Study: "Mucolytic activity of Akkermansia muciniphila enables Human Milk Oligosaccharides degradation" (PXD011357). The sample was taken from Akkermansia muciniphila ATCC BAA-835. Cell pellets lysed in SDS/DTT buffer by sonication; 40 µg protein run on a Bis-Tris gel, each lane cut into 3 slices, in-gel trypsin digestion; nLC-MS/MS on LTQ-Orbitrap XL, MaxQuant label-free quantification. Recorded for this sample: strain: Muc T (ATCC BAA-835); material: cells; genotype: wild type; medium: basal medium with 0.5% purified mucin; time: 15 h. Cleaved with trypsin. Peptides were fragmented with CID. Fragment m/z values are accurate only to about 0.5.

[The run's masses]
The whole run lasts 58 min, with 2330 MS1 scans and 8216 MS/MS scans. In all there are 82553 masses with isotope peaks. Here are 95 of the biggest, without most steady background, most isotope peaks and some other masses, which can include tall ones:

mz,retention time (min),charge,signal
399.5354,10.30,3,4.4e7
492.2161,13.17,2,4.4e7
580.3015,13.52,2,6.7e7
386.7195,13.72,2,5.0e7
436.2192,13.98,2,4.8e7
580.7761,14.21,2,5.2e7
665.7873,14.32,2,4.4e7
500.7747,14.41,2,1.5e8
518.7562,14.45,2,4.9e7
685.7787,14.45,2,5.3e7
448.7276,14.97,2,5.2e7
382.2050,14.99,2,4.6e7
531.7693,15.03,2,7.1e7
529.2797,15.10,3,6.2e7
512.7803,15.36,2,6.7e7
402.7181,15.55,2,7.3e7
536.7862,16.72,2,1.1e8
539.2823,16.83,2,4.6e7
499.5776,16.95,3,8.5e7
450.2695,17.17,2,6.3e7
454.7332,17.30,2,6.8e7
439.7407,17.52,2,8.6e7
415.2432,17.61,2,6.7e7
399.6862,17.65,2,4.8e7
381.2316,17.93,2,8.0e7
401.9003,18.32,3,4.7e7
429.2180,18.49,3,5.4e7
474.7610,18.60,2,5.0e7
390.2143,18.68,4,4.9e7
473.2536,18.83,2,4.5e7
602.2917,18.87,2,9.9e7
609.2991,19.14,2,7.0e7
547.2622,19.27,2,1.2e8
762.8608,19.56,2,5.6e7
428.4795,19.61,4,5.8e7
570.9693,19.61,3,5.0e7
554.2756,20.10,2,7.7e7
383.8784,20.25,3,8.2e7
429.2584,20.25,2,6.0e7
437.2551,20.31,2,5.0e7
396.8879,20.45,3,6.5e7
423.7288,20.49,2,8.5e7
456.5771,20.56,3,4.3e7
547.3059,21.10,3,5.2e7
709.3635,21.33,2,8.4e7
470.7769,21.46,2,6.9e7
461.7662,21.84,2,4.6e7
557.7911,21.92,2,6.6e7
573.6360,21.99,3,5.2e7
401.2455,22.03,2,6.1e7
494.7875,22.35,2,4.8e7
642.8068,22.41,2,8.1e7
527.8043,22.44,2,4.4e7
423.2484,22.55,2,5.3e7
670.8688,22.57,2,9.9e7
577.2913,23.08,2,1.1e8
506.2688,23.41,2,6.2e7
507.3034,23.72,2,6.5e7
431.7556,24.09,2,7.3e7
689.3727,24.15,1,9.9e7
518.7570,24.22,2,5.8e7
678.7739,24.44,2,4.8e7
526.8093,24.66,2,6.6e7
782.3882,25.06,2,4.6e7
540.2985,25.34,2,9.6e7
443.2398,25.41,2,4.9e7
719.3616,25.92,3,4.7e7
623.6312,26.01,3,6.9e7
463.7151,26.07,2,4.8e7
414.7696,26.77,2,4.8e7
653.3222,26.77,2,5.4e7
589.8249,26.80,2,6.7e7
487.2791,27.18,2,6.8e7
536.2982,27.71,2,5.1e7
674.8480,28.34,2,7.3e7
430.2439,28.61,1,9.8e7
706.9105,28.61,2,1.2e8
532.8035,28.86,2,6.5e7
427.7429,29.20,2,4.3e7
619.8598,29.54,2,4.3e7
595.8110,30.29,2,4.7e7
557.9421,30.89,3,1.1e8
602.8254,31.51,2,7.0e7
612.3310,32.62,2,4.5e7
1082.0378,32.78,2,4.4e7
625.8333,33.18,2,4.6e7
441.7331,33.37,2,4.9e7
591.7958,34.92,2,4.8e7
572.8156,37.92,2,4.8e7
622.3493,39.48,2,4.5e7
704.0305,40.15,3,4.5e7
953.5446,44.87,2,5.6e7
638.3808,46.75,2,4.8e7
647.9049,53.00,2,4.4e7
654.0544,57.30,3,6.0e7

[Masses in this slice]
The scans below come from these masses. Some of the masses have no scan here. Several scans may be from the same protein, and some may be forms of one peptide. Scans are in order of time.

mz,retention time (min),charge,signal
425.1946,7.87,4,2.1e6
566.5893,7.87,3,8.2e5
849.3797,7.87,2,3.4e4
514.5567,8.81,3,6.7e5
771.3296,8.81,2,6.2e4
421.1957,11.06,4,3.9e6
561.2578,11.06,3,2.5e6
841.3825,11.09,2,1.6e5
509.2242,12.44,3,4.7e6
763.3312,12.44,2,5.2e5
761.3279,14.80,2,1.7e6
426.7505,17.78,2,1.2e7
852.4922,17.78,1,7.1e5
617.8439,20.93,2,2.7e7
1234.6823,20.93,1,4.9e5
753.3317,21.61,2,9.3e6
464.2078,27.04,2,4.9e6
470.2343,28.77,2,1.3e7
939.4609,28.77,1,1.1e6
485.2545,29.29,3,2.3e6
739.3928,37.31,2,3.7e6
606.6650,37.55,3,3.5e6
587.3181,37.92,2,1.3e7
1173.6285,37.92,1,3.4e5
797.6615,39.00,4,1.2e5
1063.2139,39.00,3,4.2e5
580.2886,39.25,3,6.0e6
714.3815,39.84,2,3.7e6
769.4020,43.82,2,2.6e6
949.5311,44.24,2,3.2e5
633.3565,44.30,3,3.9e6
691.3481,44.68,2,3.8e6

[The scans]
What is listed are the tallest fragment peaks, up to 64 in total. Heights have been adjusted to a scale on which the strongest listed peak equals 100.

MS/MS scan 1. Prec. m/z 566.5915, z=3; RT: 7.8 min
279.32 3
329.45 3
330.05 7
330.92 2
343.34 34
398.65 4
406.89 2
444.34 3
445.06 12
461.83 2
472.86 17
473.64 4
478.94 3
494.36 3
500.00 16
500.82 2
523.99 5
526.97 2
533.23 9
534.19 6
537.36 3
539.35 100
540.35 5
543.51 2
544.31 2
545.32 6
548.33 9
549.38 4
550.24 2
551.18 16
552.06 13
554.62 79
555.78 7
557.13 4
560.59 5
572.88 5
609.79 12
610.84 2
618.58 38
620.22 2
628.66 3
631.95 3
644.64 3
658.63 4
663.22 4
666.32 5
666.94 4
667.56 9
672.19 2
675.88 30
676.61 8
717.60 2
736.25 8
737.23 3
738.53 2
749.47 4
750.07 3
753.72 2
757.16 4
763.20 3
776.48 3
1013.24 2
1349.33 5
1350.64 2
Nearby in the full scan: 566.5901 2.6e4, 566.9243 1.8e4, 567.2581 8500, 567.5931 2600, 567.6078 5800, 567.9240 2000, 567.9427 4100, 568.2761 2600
Identified fragments: y5^2+ at 343.34, y7^2+ at 444.34, y8^2+ at 472.86, y9^2+ at 554.62, y10^2+ at 618.58, y11 at 1350.64, y11^2+ at 675.88, y12^2+ at 749.47, y12^3+ at 500.00, b9 at 1013.24, y4-H2O at 539.35, b3-H2O at 330.05, b6-H2O at 736.25, b4-H2O or y11-H2O^3+ at 445.06, y10-NH3^2+ or y10-H2O^2+ at 609.79
ID: EAM(+15.99)DQYGSDKPERR, 0.99
Source protein: Aspartate--tRNA(Asp/Asn) ligase (aspS, B2UKU7)

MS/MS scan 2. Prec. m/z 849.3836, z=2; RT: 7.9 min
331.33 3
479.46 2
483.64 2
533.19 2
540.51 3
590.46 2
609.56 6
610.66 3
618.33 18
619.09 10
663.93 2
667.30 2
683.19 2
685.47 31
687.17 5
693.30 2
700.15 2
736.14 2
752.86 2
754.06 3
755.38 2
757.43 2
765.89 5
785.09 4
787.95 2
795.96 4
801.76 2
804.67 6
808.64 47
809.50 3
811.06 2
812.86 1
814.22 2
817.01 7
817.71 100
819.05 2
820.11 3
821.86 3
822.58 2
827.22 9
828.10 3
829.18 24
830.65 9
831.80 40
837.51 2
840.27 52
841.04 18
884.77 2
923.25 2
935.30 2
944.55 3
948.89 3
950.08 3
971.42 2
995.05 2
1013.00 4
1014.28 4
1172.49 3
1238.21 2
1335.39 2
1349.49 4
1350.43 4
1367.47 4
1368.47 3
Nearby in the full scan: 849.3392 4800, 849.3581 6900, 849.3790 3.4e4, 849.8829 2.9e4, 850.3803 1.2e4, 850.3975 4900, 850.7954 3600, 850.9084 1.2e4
Identified fragments: y2 at 331.33, y5 at 685.47, y8 at 944.55, y10^2+ at 618.33, b6 at 754.06, b7 at 811.06, b12 at 1367.47, b12-H2O at 1349.49, parent-H2O^2+ at 840.27, b12 M+1 at 1368.47
ID: EAM(+15.99)DQYGSDKPERR, 0.99
Source protein: Aspartate--tRNA(Asp/Asn) ligase (aspS, B2UKU7)

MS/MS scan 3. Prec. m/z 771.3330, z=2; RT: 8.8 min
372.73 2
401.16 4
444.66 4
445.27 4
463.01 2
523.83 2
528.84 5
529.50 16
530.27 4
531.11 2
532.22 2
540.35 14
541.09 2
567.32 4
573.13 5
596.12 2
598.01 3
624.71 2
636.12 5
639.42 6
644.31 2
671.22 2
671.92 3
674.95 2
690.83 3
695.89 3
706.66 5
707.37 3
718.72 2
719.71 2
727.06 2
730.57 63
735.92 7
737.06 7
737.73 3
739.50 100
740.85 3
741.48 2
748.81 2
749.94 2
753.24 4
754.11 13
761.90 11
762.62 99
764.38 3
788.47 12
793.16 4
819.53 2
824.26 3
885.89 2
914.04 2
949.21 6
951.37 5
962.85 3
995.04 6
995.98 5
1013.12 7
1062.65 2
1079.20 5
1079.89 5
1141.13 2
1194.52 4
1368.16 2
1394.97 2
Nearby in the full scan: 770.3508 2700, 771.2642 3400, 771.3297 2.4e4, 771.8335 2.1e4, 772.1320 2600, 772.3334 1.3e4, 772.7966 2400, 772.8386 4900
Compared with scan 2, this peptide measures about 156.10 Da lighter. The peaks in common include that scan's b6. Moved by the same mass, divided by the ion's charge: scan 2's y5 to 529.50 (y4 here), y8 to 788.47 (y7 here), y10^2+ to 540.35 (y9^2+ here).
Identified fragments: y3 at 401.16, y4 at 529.50, y5 at 644.31, y7 at 788.47, y8 at 951.37, y9^2+ at 540.35, y10 at 1194.52, y11^2+ at 671.22, b4 at 463.01, b6 at 754.11, b9 at 1013.12, b5-H2O at 573.13, b7-H2O at 793.16, parent-H2O^2+ at 762.62
ID: EAM(+15.99)DQYGSDKPER, 0.99
Source protein: Aspartate--tRNA(Asp/Asn) ligase (aspS, B2UKU7)

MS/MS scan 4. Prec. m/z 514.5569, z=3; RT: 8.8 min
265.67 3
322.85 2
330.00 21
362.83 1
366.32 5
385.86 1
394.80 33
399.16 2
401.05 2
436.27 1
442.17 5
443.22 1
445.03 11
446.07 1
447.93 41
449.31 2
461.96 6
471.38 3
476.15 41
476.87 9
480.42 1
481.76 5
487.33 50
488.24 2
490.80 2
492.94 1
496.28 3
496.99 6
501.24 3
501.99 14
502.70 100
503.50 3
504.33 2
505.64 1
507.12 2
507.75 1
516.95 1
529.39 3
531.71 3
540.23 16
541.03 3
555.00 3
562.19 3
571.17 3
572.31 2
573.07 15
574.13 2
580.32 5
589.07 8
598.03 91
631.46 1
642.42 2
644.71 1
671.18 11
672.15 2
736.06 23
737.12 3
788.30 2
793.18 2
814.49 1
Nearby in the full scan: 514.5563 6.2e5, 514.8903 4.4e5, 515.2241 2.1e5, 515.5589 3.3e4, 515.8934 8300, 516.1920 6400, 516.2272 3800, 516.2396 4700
The same neutral mass as scan 3, at another charge and at about the same time. Recurring here: scan 3's y4, y9^2+ and y11^2+.
Identified fragments: y4 at 529.39, y6^2+ at 366.32, y7^2+ at 394.80, y8^2+ at 476.15, y9^2+ at 540.23, y10^2+ at 598.03, y11^2+ at 671.18, y11^3+ at 447.93, b10^2+ at 571.17, b3-H2O at 330.00, b4-H2O at 445.03, b5-H2O at 573.07, b4-H2O M+1 at 446.07, b5-H2O M+1 at 574.13
ID: EAM(+15.99)DQYGSDKPER, 0.99
Source protein: Aspartate--tRNA(Asp/Asn) ligase (aspS, B2UKU7)

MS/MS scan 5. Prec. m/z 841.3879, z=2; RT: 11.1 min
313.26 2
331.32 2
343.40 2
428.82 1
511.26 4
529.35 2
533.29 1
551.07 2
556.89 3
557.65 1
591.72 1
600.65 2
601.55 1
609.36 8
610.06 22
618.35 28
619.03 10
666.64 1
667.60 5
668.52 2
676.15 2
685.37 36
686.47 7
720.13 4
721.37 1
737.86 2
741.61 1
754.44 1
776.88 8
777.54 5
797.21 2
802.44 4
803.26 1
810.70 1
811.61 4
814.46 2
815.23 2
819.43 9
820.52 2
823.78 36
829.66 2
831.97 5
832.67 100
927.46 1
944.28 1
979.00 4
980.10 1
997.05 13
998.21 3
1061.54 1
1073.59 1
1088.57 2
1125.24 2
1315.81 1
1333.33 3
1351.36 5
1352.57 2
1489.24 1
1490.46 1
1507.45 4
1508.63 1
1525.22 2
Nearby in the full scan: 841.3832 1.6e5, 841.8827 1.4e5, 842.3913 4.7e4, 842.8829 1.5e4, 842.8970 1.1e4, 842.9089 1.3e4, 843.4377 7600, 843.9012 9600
Compared with scan 2, the neutral mass is about 15.99 Da lighter. The peaks in common include scan 2's y5 and y10^2+. Shifted by that mass: that scan's b12 to 1351.36.
Identified fragments: y5 at 685.37, y10^2+ at 618.35, b9 at 997.05, b12 at 1351.36, b13 at 1507.45, y10-H2O^2+ at 609.36, b5-H2O at 556.89, b6-H2O at 720.13, b9-H2O at 979.00, parent-H2O^2+ at 832.67, y5 M+1 at 686.47, b9 M+1 at 998.21, b13 M+1 at 1508.63
ID: EAMDQYGSDKPERR, 0.99
Source protein: Aspartate--tRNA(Asp/Asn) ligase (aspS, B2UKU7)

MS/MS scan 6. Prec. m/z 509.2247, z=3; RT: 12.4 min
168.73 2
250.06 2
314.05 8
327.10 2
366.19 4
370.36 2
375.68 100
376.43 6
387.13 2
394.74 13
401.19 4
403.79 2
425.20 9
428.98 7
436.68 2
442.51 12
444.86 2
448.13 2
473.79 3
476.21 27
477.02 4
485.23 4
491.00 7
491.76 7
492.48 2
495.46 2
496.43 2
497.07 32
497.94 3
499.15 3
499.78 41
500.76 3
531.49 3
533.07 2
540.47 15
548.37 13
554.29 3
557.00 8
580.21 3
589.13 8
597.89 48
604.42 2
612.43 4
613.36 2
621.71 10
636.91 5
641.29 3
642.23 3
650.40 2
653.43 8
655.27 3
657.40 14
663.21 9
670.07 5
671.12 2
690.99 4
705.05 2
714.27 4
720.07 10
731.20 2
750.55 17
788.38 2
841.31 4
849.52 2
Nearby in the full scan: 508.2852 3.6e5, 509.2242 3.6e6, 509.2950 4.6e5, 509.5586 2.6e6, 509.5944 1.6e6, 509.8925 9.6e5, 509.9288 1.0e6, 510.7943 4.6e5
Compared with scan 4, the neutral mass is about 16.00 Da lighter. The peaks in common include scan 4's y6^2+, y7^2+, y8^2+, y9^2+ and y10^2+. Shifted by that mass, divided by the ion's charge: that scan's y11^2+ to 663.21, y11^3+ to 442.51.
Identified fragments: y3 at 401.19, y6^2+ at 366.19, y7 at 788.38, y7^2+ at 394.74, y8^2+ at 476.21, y9^2+ at 540.47, y10^2+ at 597.89, y11^2+ at 663.21, y11^3+ at 442.51, b3-H2O at 314.05
ID: EAMDQYGSDKPER, 0.99
Source protein: Aspartate--tRNA(Asp/Asn) ligase (aspS, B2UKU7)

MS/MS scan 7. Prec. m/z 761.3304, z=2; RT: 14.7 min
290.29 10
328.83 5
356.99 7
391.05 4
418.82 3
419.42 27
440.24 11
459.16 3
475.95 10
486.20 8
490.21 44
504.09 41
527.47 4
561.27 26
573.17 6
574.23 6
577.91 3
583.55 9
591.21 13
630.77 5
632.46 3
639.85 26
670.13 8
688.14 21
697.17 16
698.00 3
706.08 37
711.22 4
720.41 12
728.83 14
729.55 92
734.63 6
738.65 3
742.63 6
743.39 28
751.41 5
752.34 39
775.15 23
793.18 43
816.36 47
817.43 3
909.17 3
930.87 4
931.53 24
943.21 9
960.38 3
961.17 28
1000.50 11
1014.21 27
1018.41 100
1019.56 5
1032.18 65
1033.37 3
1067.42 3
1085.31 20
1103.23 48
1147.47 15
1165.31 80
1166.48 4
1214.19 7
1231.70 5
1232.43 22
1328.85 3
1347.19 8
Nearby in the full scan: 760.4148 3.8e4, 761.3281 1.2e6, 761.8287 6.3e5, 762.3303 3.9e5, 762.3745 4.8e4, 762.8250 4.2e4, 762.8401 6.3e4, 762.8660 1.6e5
Identified fragments: y2 at 290.29, y4 at 490.21, y5 at 561.27, y6 at 632.46, y7 at 729.55, y8 at 816.36, y9 at 931.53, y10 at 1018.41, y11 at 1165.31, y11^2+ at 583.55, y12^2+ at 639.85, y13^2+ at 697.17, b4 at 356.99, b5 at 504.09, b6 at 591.21, b7 at 706.08, b8 at 793.18, b10 at 961.17, b11 at 1032.18, b12 at 1103.23, b13 at 1232.43, y7-H2O at 711.22, y10-H2O at 1000.50, y11-H2O at 1147.47, b5-H2O at 486.20, b6-H2O at 573.17, b7-H2O at 688.14, b8-H2O at 775.15, b10-H2O at 943.21, b11-H2O at 1014.21, b12-H2O at 1085.31, a5 at 475.95, parent-H2O^2+ at 752.34, y8 M+1 at 817.43, y10 M+1 at 1019.56, b11 M+1 at 1033.37, y11 M+1 at 1166.48
ID: GADLM(+15.99)SDSPAAAEDR, 0.99
Source protein: Aspartate--tRNA(Asp/Asn) ligase (aspS, B2UKU7)

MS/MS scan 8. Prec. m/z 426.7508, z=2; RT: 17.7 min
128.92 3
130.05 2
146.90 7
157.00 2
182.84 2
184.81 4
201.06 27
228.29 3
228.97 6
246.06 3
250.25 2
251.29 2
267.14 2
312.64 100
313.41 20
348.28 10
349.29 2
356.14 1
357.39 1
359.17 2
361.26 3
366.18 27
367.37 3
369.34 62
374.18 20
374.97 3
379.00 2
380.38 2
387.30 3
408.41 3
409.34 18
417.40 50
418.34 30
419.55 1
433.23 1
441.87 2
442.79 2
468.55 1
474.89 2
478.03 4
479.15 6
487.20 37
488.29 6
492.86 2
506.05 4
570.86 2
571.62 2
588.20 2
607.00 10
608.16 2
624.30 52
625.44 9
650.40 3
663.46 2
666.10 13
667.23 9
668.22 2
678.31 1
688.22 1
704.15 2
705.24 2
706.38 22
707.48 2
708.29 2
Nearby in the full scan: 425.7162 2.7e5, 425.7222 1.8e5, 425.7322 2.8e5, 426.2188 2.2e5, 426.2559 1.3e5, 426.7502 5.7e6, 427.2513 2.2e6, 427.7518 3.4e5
Identified fragments: y1 at 146.90, y2 at 246.06, y3 at 374.18, y4 at 487.20, y5 at 624.30, y5^2+ at 312.64, y6^2+ at 369.34, b2 at 228.97, b3 at 366.18, b4 at 479.15, b6 at 706.38, y1-H2O at 128.92, a2 at 201.06, parent-H2O^2+ at 417.40, b3 M+1 at 367.37, y4 M+1 at 488.29, y5 M+1 at 625.44, b6 M+1 at 707.48
ID: DIHIQVK, 0.99
Source protein: Aspartate--tRNA(Asp/Asn) ligase (aspS, B2UKU7)

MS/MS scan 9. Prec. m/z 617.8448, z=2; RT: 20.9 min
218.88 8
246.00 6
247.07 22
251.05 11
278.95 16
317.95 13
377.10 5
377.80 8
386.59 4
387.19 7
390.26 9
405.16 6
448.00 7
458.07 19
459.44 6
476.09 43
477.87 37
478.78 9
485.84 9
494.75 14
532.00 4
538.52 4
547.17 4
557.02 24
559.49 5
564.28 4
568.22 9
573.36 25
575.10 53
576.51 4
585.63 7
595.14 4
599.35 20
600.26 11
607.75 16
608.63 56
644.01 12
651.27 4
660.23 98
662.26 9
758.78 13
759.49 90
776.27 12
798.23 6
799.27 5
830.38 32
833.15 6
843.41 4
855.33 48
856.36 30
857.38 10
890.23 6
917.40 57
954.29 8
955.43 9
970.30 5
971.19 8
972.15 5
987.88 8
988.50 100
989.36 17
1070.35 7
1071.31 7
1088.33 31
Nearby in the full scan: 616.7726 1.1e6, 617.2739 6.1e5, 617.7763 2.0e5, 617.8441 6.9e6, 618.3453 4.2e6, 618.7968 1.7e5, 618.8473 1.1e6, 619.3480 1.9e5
Identified fragments: y2 at 246.00, y6 at 573.36, y7 at 660.23, y8 at 759.49, y9 at 830.38, y10 at 917.40, y11 at 988.50, y11^2+ at 494.75, y12^2+ at 568.22, b2 at 247.07, b3 at 317.95, b4 at 405.16, b5 at 476.09, b6 at 575.10, b7 at 662.26, b8 at 776.27, b9 at 833.15, b10 at 890.23, b12 at 1088.33, y11-H2O at 970.30, y11-H2O^2+ at 485.84, b4-H2O at 387.19, b5-H2O at 458.07, b12-H2O at 1070.35, b12-NH3 at 1071.31, a4 at 377.10, a5 at 448.00, a6 at 547.17, parent-H2O^2+ at 608.63
ID: VFASAVSNGGVVK, 0.99
Source protein: Aspartate--tRNA(Asp/Asn) ligase (aspS, B2UKU7)

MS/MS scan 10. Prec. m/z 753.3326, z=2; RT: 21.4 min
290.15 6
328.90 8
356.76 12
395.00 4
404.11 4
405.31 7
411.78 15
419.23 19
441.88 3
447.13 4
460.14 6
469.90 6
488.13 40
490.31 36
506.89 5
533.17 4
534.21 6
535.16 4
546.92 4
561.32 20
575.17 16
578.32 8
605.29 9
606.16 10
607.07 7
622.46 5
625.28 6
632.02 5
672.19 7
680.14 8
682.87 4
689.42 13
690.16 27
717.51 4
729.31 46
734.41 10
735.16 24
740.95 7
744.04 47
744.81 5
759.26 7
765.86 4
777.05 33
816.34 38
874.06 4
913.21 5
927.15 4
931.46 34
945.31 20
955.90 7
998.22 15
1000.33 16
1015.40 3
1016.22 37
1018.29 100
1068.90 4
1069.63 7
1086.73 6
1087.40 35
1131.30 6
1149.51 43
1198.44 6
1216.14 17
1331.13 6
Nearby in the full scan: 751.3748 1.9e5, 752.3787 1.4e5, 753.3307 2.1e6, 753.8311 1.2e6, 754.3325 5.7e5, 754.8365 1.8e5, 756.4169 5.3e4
Compared with scan 7, this peptide measures about 16.00 Da lighter. Shared peaks include scan 7's y2, y4, y5, y7, y8, y9 and y10. Shifted by that mass: scan 7's b5 to 488.13, b6 to 575.17, b7 to 690.16, b8 to 777.05, b10 to 945.31.
Identified fragments: y2 at 290.15, y3 at 419.23, y4 at 490.31, y5 at 561.32, y7 at 729.31, y8 at 816.34, y9 at 931.46, y10 at 1018.29, y11 at 1149.51, y13^2+ at 689.42, b5 at 488.13, b6 at 575.17, b7 at 690.16, b8 at 777.05, b10 at 945.31, b11 at 1016.22, b12 at 1087.40, y9-H2O at 913.21, y10-H2O at 1000.33, y11-H2O at 1131.30, y13-H2O^2+ at 680.14, b7-H2O at 672.19, b8-H2O at 759.26, b11-H2O at 998.22, b13-H2O at 1198.44, a5 at 460.14, parent-H2O^2+ at 744.04
ID: GADLMSDSPAAAEDR, 0.99
Source protein: Aspartate--tRNA(Asp/Asn) ligase (aspS, B2UKU7)

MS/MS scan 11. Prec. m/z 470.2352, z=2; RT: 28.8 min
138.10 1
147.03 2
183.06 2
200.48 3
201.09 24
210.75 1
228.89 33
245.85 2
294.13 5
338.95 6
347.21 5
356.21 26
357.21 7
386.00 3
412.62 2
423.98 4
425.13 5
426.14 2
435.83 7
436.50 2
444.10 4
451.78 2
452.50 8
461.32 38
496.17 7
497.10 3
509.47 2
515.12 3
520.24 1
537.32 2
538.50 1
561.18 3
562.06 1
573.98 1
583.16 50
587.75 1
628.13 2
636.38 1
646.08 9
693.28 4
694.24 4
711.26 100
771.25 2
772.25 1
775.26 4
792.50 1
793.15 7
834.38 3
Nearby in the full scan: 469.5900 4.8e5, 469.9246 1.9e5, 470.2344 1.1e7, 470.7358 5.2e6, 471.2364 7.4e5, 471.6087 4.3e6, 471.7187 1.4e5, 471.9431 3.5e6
Identified fragments: y1 at 147.03, y2 at 294.13, y3 at 425.13, y4 at 496.17, y5 at 583.16, y6 at 711.26, y6^2+ at 356.21, y7^2+ at 412.62, b2 at 228.89, b4 at 444.10, b5 at 515.12, b6 at 646.08, b7 at 793.15, y6-H2O at 693.28, b7-H2O at 775.26, a2 at 201.09, parent-H2O^2+ at 461.32
ID: DLQSAMFK, 0.99
Source protein: Aspartate--tRNA(Asp/Asn) ligase (aspS, B2UKU7)

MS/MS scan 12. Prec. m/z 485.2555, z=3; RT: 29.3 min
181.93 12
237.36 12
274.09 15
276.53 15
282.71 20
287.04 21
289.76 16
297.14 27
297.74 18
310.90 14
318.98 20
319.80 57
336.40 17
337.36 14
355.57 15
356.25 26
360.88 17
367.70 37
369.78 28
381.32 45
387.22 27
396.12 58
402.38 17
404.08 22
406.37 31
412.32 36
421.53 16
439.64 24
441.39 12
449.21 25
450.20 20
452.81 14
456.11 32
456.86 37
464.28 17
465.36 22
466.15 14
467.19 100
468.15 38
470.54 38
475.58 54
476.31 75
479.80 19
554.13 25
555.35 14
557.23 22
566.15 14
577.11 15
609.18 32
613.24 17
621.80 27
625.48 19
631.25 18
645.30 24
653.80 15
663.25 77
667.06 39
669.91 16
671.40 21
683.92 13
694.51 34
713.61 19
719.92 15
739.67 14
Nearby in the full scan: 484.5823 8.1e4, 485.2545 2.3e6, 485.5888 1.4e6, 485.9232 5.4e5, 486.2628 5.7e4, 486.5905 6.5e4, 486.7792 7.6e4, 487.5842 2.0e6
Identified fragments: y4 at 566.15, y5 at 663.25, y6^2+ at 367.70, y11^2+ at 653.80, b6^2+ at 360.88, b7^2+ at 396.12
ID: FYALPQAPQQYK, 0.90
Source protein: Aspartate--tRNA(Asp/Asn) ligase (aspS, B2UKU7)

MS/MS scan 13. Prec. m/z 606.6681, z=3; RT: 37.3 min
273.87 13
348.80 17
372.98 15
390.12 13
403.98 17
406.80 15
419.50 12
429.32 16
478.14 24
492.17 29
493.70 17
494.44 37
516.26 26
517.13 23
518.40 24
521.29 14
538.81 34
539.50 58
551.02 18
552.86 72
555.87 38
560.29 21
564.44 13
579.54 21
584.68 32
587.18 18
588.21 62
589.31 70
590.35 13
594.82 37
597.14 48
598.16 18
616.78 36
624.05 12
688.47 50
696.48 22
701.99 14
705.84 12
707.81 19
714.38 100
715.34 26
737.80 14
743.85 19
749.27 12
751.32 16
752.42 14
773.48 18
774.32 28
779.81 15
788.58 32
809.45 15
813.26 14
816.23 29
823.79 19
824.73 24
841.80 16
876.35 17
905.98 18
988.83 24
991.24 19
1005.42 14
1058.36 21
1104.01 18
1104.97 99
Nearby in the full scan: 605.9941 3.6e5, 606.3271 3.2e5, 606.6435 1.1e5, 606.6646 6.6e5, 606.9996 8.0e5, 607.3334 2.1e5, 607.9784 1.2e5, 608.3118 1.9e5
Identified fragments: y4 at 516.26, y6 at 714.38, y9^2+ at 521.29, b8 at 876.35, b10^2+ at 552.86, y7-H2O at 809.45, b5-H2O at 589.31, b5-H2O M+1 at 590.35, y6 M+1 at 715.34
ID: VYKESLGVDIPTPFPR, 0.90
Source protein: Aspartate--tRNA(Asp/Asn) ligase (aspS, B2UKU7)

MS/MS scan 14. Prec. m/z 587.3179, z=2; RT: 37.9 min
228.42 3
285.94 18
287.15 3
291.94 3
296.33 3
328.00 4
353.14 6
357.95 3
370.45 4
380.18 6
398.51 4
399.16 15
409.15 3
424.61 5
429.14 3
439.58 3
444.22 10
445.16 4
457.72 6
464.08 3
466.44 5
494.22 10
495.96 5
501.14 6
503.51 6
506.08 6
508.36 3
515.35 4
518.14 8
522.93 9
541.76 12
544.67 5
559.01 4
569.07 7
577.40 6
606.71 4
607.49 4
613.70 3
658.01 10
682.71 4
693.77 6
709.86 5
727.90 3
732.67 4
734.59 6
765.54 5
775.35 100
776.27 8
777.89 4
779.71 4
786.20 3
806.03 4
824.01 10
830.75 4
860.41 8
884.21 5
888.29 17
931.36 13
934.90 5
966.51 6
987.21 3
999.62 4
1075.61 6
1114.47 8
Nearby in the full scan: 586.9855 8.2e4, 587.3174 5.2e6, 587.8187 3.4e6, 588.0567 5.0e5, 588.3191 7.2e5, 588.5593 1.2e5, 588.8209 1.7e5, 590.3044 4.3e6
Identified fragments: y6 at 775.35, y7 at 888.29, y8^2+ at 494.22, b3 at 285.94, b4 at 399.16, y6 M+1 at 776.27
ID: ADVLPFQLDR, 0.98
Source protein: Aspartate--tRNA(Asp/Asn) ligase (aspS, B2UKU7)

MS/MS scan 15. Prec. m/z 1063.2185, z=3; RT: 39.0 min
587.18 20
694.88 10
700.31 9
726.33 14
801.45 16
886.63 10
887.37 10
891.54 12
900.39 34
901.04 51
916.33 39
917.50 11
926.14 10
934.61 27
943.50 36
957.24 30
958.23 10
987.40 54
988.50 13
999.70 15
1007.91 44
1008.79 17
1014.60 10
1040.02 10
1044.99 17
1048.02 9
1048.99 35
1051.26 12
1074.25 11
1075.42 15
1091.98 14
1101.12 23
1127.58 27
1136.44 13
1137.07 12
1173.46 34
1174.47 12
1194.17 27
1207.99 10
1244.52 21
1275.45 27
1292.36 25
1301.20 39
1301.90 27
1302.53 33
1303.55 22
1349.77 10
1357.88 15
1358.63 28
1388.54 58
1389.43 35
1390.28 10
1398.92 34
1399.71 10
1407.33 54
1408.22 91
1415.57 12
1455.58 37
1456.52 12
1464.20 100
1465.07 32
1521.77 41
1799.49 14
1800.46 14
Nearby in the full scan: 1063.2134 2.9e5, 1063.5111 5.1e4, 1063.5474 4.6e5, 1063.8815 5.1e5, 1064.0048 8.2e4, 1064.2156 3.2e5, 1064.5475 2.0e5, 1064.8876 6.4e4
Identified fragments: y5 at 587.18, y6 at 700.31, y8 at 916.33, y9 at 987.40, y11 at 1173.46, y12 at 1302.53, y13 at 1415.57, y17^2+ at 900.39, y18^2+ at 957.24, y19^2+ at 1014.60, y23^2+ at 1207.99, b12 at 1275.45, b13 at 1388.54, b13^2+ at 694.88, b17^2+ at 887.37, b18^2+ at 943.50, b19^2+ at 1007.91, b21^2+ at 1101.12, b22^2+ at 1136.44, b23^2+ at 1194.17, b24^2+ at 1244.52, b25^2+ at 1301.20, b26^2+ at 1357.88, b27^2+ at 1407.33, b28^2+ at 1464.20, y17-H2O^2+ at 891.54, b21-H2O^2+ at 1091.98, b22-H2O^2+ at 1127.58, y15^2+ or y7 at 801.45, y8 M+1 at 917.50, y9 M+1 at 988.50, y11 M+1 at 1174.47, y12 M+1 at 1303.55, b13 M+1 at 1389.43
ID: LKTDTVDTTNADLPTGEIEVSADTLNVINK, 0.99
Source protein: Aspartate--tRNA(Asp/Asn) ligase (aspS, B2UKU7)

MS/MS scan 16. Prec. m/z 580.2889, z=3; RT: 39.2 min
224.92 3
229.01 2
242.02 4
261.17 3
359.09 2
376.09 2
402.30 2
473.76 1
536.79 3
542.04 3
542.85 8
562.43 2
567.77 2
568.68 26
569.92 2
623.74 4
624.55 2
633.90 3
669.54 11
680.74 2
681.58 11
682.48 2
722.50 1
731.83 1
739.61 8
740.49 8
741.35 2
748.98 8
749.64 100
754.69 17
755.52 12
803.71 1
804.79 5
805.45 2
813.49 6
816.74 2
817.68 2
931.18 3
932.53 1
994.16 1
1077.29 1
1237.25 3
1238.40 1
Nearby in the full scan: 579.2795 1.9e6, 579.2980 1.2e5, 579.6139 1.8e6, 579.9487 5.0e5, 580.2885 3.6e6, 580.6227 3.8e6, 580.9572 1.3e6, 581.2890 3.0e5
Identified fragments: y2 at 261.17, y3 at 376.09, y10^2+ at 633.90, y11^2+ at 669.54, y12^2+ at 749.64, y13^2+ at 813.49, y13^3+ at 542.85, b2 at 242.02, b12^2+ at 739.61, b2-NH3 at 224.92
ID: LQC(+57.02)AEFMELLKDNK, 0.99
Source protein: Aspartate--tRNA(Asp/Asn) ligase (aspS, B2UKU7)

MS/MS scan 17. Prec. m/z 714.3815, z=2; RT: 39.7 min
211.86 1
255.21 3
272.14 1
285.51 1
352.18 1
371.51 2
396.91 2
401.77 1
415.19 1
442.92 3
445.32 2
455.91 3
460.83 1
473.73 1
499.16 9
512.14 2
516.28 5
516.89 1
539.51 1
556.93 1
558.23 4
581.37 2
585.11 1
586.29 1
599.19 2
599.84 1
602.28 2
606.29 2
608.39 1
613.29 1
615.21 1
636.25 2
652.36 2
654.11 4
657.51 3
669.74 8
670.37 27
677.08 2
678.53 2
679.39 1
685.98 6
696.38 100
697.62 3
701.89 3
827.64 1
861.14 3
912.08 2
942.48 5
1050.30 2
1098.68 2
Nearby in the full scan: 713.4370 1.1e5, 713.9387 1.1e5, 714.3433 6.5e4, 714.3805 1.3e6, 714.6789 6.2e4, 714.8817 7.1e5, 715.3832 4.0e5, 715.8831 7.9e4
Identified fragments: y4 at 516.28, y8 at 942.48, y10 at 1098.68, y2-NH3 at 255.21, y4-NH3 at 499.16, b7-H2O at 696.38
ID: ESLGVDIPTPFPR, 0.98
Source protein: Aspartate--tRNA(Asp/Asn) ligase (aspS, B2UKU7)

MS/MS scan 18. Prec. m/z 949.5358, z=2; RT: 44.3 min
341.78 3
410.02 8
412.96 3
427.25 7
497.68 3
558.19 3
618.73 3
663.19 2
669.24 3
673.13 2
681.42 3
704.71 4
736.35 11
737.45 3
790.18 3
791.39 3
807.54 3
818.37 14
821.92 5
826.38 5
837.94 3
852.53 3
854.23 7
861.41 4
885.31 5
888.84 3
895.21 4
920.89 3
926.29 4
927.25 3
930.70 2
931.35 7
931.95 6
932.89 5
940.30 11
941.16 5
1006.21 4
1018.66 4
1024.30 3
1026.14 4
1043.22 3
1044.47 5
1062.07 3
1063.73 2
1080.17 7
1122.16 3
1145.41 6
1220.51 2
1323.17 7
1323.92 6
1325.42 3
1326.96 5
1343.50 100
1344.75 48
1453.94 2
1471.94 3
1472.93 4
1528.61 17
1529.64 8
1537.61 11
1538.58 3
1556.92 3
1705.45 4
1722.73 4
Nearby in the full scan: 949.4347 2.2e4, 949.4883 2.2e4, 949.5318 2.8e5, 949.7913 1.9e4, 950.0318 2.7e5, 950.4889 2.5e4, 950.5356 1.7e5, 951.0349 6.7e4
Identified fragments: y7 at 818.37, y8 at 931.35, y9 at 1044.47, y10 at 1145.41, y12 at 1343.50, y14 at 1528.61, b5 at 427.25, b9 at 854.23, b15 at 1537.61, y5-NH3 at 558.19, y12-H2O at 1325.42, b5-NH3 at 410.02, a9 at 826.38, b8-NH3 or y13^2+ at 736.35, parent-H2O^2+ at 940.30, y14 M+1 at 1529.64, b15 M+1 at 1538.58
ID: AANIGKPTTLIGWVDSVR, 0.90
Source protein: Aspartate--tRNA(Asp/Asn) ligase (aspS, B2UKU7)

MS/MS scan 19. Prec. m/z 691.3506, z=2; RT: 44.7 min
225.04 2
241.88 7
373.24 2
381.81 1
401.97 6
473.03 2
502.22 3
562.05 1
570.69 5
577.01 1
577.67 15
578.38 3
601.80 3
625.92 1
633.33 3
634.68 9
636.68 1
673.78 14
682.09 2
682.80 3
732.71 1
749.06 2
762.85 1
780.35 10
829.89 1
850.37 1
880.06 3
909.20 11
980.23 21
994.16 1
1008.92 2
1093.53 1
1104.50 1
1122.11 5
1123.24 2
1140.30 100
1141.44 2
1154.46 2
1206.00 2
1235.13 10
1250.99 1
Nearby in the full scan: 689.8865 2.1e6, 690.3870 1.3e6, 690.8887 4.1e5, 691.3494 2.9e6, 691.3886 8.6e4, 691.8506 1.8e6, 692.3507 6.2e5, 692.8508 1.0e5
Identified fragments: y4 at 502.22, y5 at 633.33, y6 at 780.35, y7 at 909.20, y8 at 980.23, y9 at 1140.30, y9^2+ at 570.69, y10^2+ at 634.68, b3 at 401.97, b4 at 473.03, b5 at 601.80, b6 at 749.06, b7 at 880.06, b8 at 1008.92, b10 at 1235.13, y9 M+1 at 1141.44
ID: LQC(+57.02)AEFMELLK, 0.99
Source protein: Aspartate--tRNA(Asp/Asn) ligase (aspS, B2UKU7)

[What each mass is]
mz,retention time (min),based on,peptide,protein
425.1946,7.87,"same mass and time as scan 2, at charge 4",EAM(+15.99)DQYGSDKPERR,aspS
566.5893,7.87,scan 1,EAM(+15.99)DQYGSDKPERR,aspS
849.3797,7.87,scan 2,EAM(+15.99)DQYGSDKPERR,aspS
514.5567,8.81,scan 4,EAM(+15.99)DQYGSDKPER,aspS
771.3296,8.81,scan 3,EAM(+15.99)DQYGSDKPER,aspS
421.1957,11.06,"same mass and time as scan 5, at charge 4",EAMDQYGSDKPERR,aspS
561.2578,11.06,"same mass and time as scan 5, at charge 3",EAMDQYGSDKPERR,aspS
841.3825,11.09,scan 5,EAMDQYGSDKPERR,aspS
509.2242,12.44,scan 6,EAMDQYGSDKPER,aspS
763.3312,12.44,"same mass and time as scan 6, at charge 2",EAMDQYGSDKPER,aspS
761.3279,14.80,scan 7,GADLM(+15.99)SDSPAAAEDR,aspS
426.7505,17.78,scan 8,DIHIQVK,aspS
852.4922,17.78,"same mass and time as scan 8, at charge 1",DIHIQVK,aspS
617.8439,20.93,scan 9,VFASAVSNGGVVK,aspS
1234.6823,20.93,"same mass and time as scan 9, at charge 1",VFASAVSNGGVVK,aspS
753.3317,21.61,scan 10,GADLMSDSPAAAEDR,aspS
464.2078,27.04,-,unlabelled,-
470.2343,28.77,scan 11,DLQSAMFK,aspS
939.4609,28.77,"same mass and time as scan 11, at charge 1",DLQSAMFK,aspS
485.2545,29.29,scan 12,FYALPQAPQQYK,aspS
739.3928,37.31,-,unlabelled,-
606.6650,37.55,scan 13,VYKESLGVDIPTPFPR,aspS
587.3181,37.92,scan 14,ADVLPFQLDR,aspS
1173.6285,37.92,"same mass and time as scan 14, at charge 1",ADVLPFQLDR,aspS
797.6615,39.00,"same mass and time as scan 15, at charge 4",LKTDTVDTTNADLPTGEIEVSADTLNVINK,aspS
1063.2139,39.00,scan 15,LKTDTVDTTNADLPTGEIEVSADTLNVINK,aspS
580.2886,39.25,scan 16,LQC(+57.02)AEFMELLKDNK,aspS
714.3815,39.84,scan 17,ESLGVDIPTPFPR,aspS
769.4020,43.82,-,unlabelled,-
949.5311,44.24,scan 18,AANIGKPTTLIGWVDSVR,aspS
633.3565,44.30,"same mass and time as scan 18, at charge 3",AANIGKPTTLIGWVDSVR,aspS
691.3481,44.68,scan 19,LQC(+57.02)AEFMELLK,aspS

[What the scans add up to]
- Scans 1, 2, 3, 4, 5, 6, 7, 8, 9, 10, 11, 12, 13, 14, 15, 16, 17, 18 and 19: 14 peptides of Aspartate--tRNA(Asp/Asn) ligase (aspS, B2UKU7). These scans cover residues 14-31, 83-122, 196-207, 264-279, 284-297, 316-328, 415-428, 502-509, 568-582 and 586-592 of its 597 residues.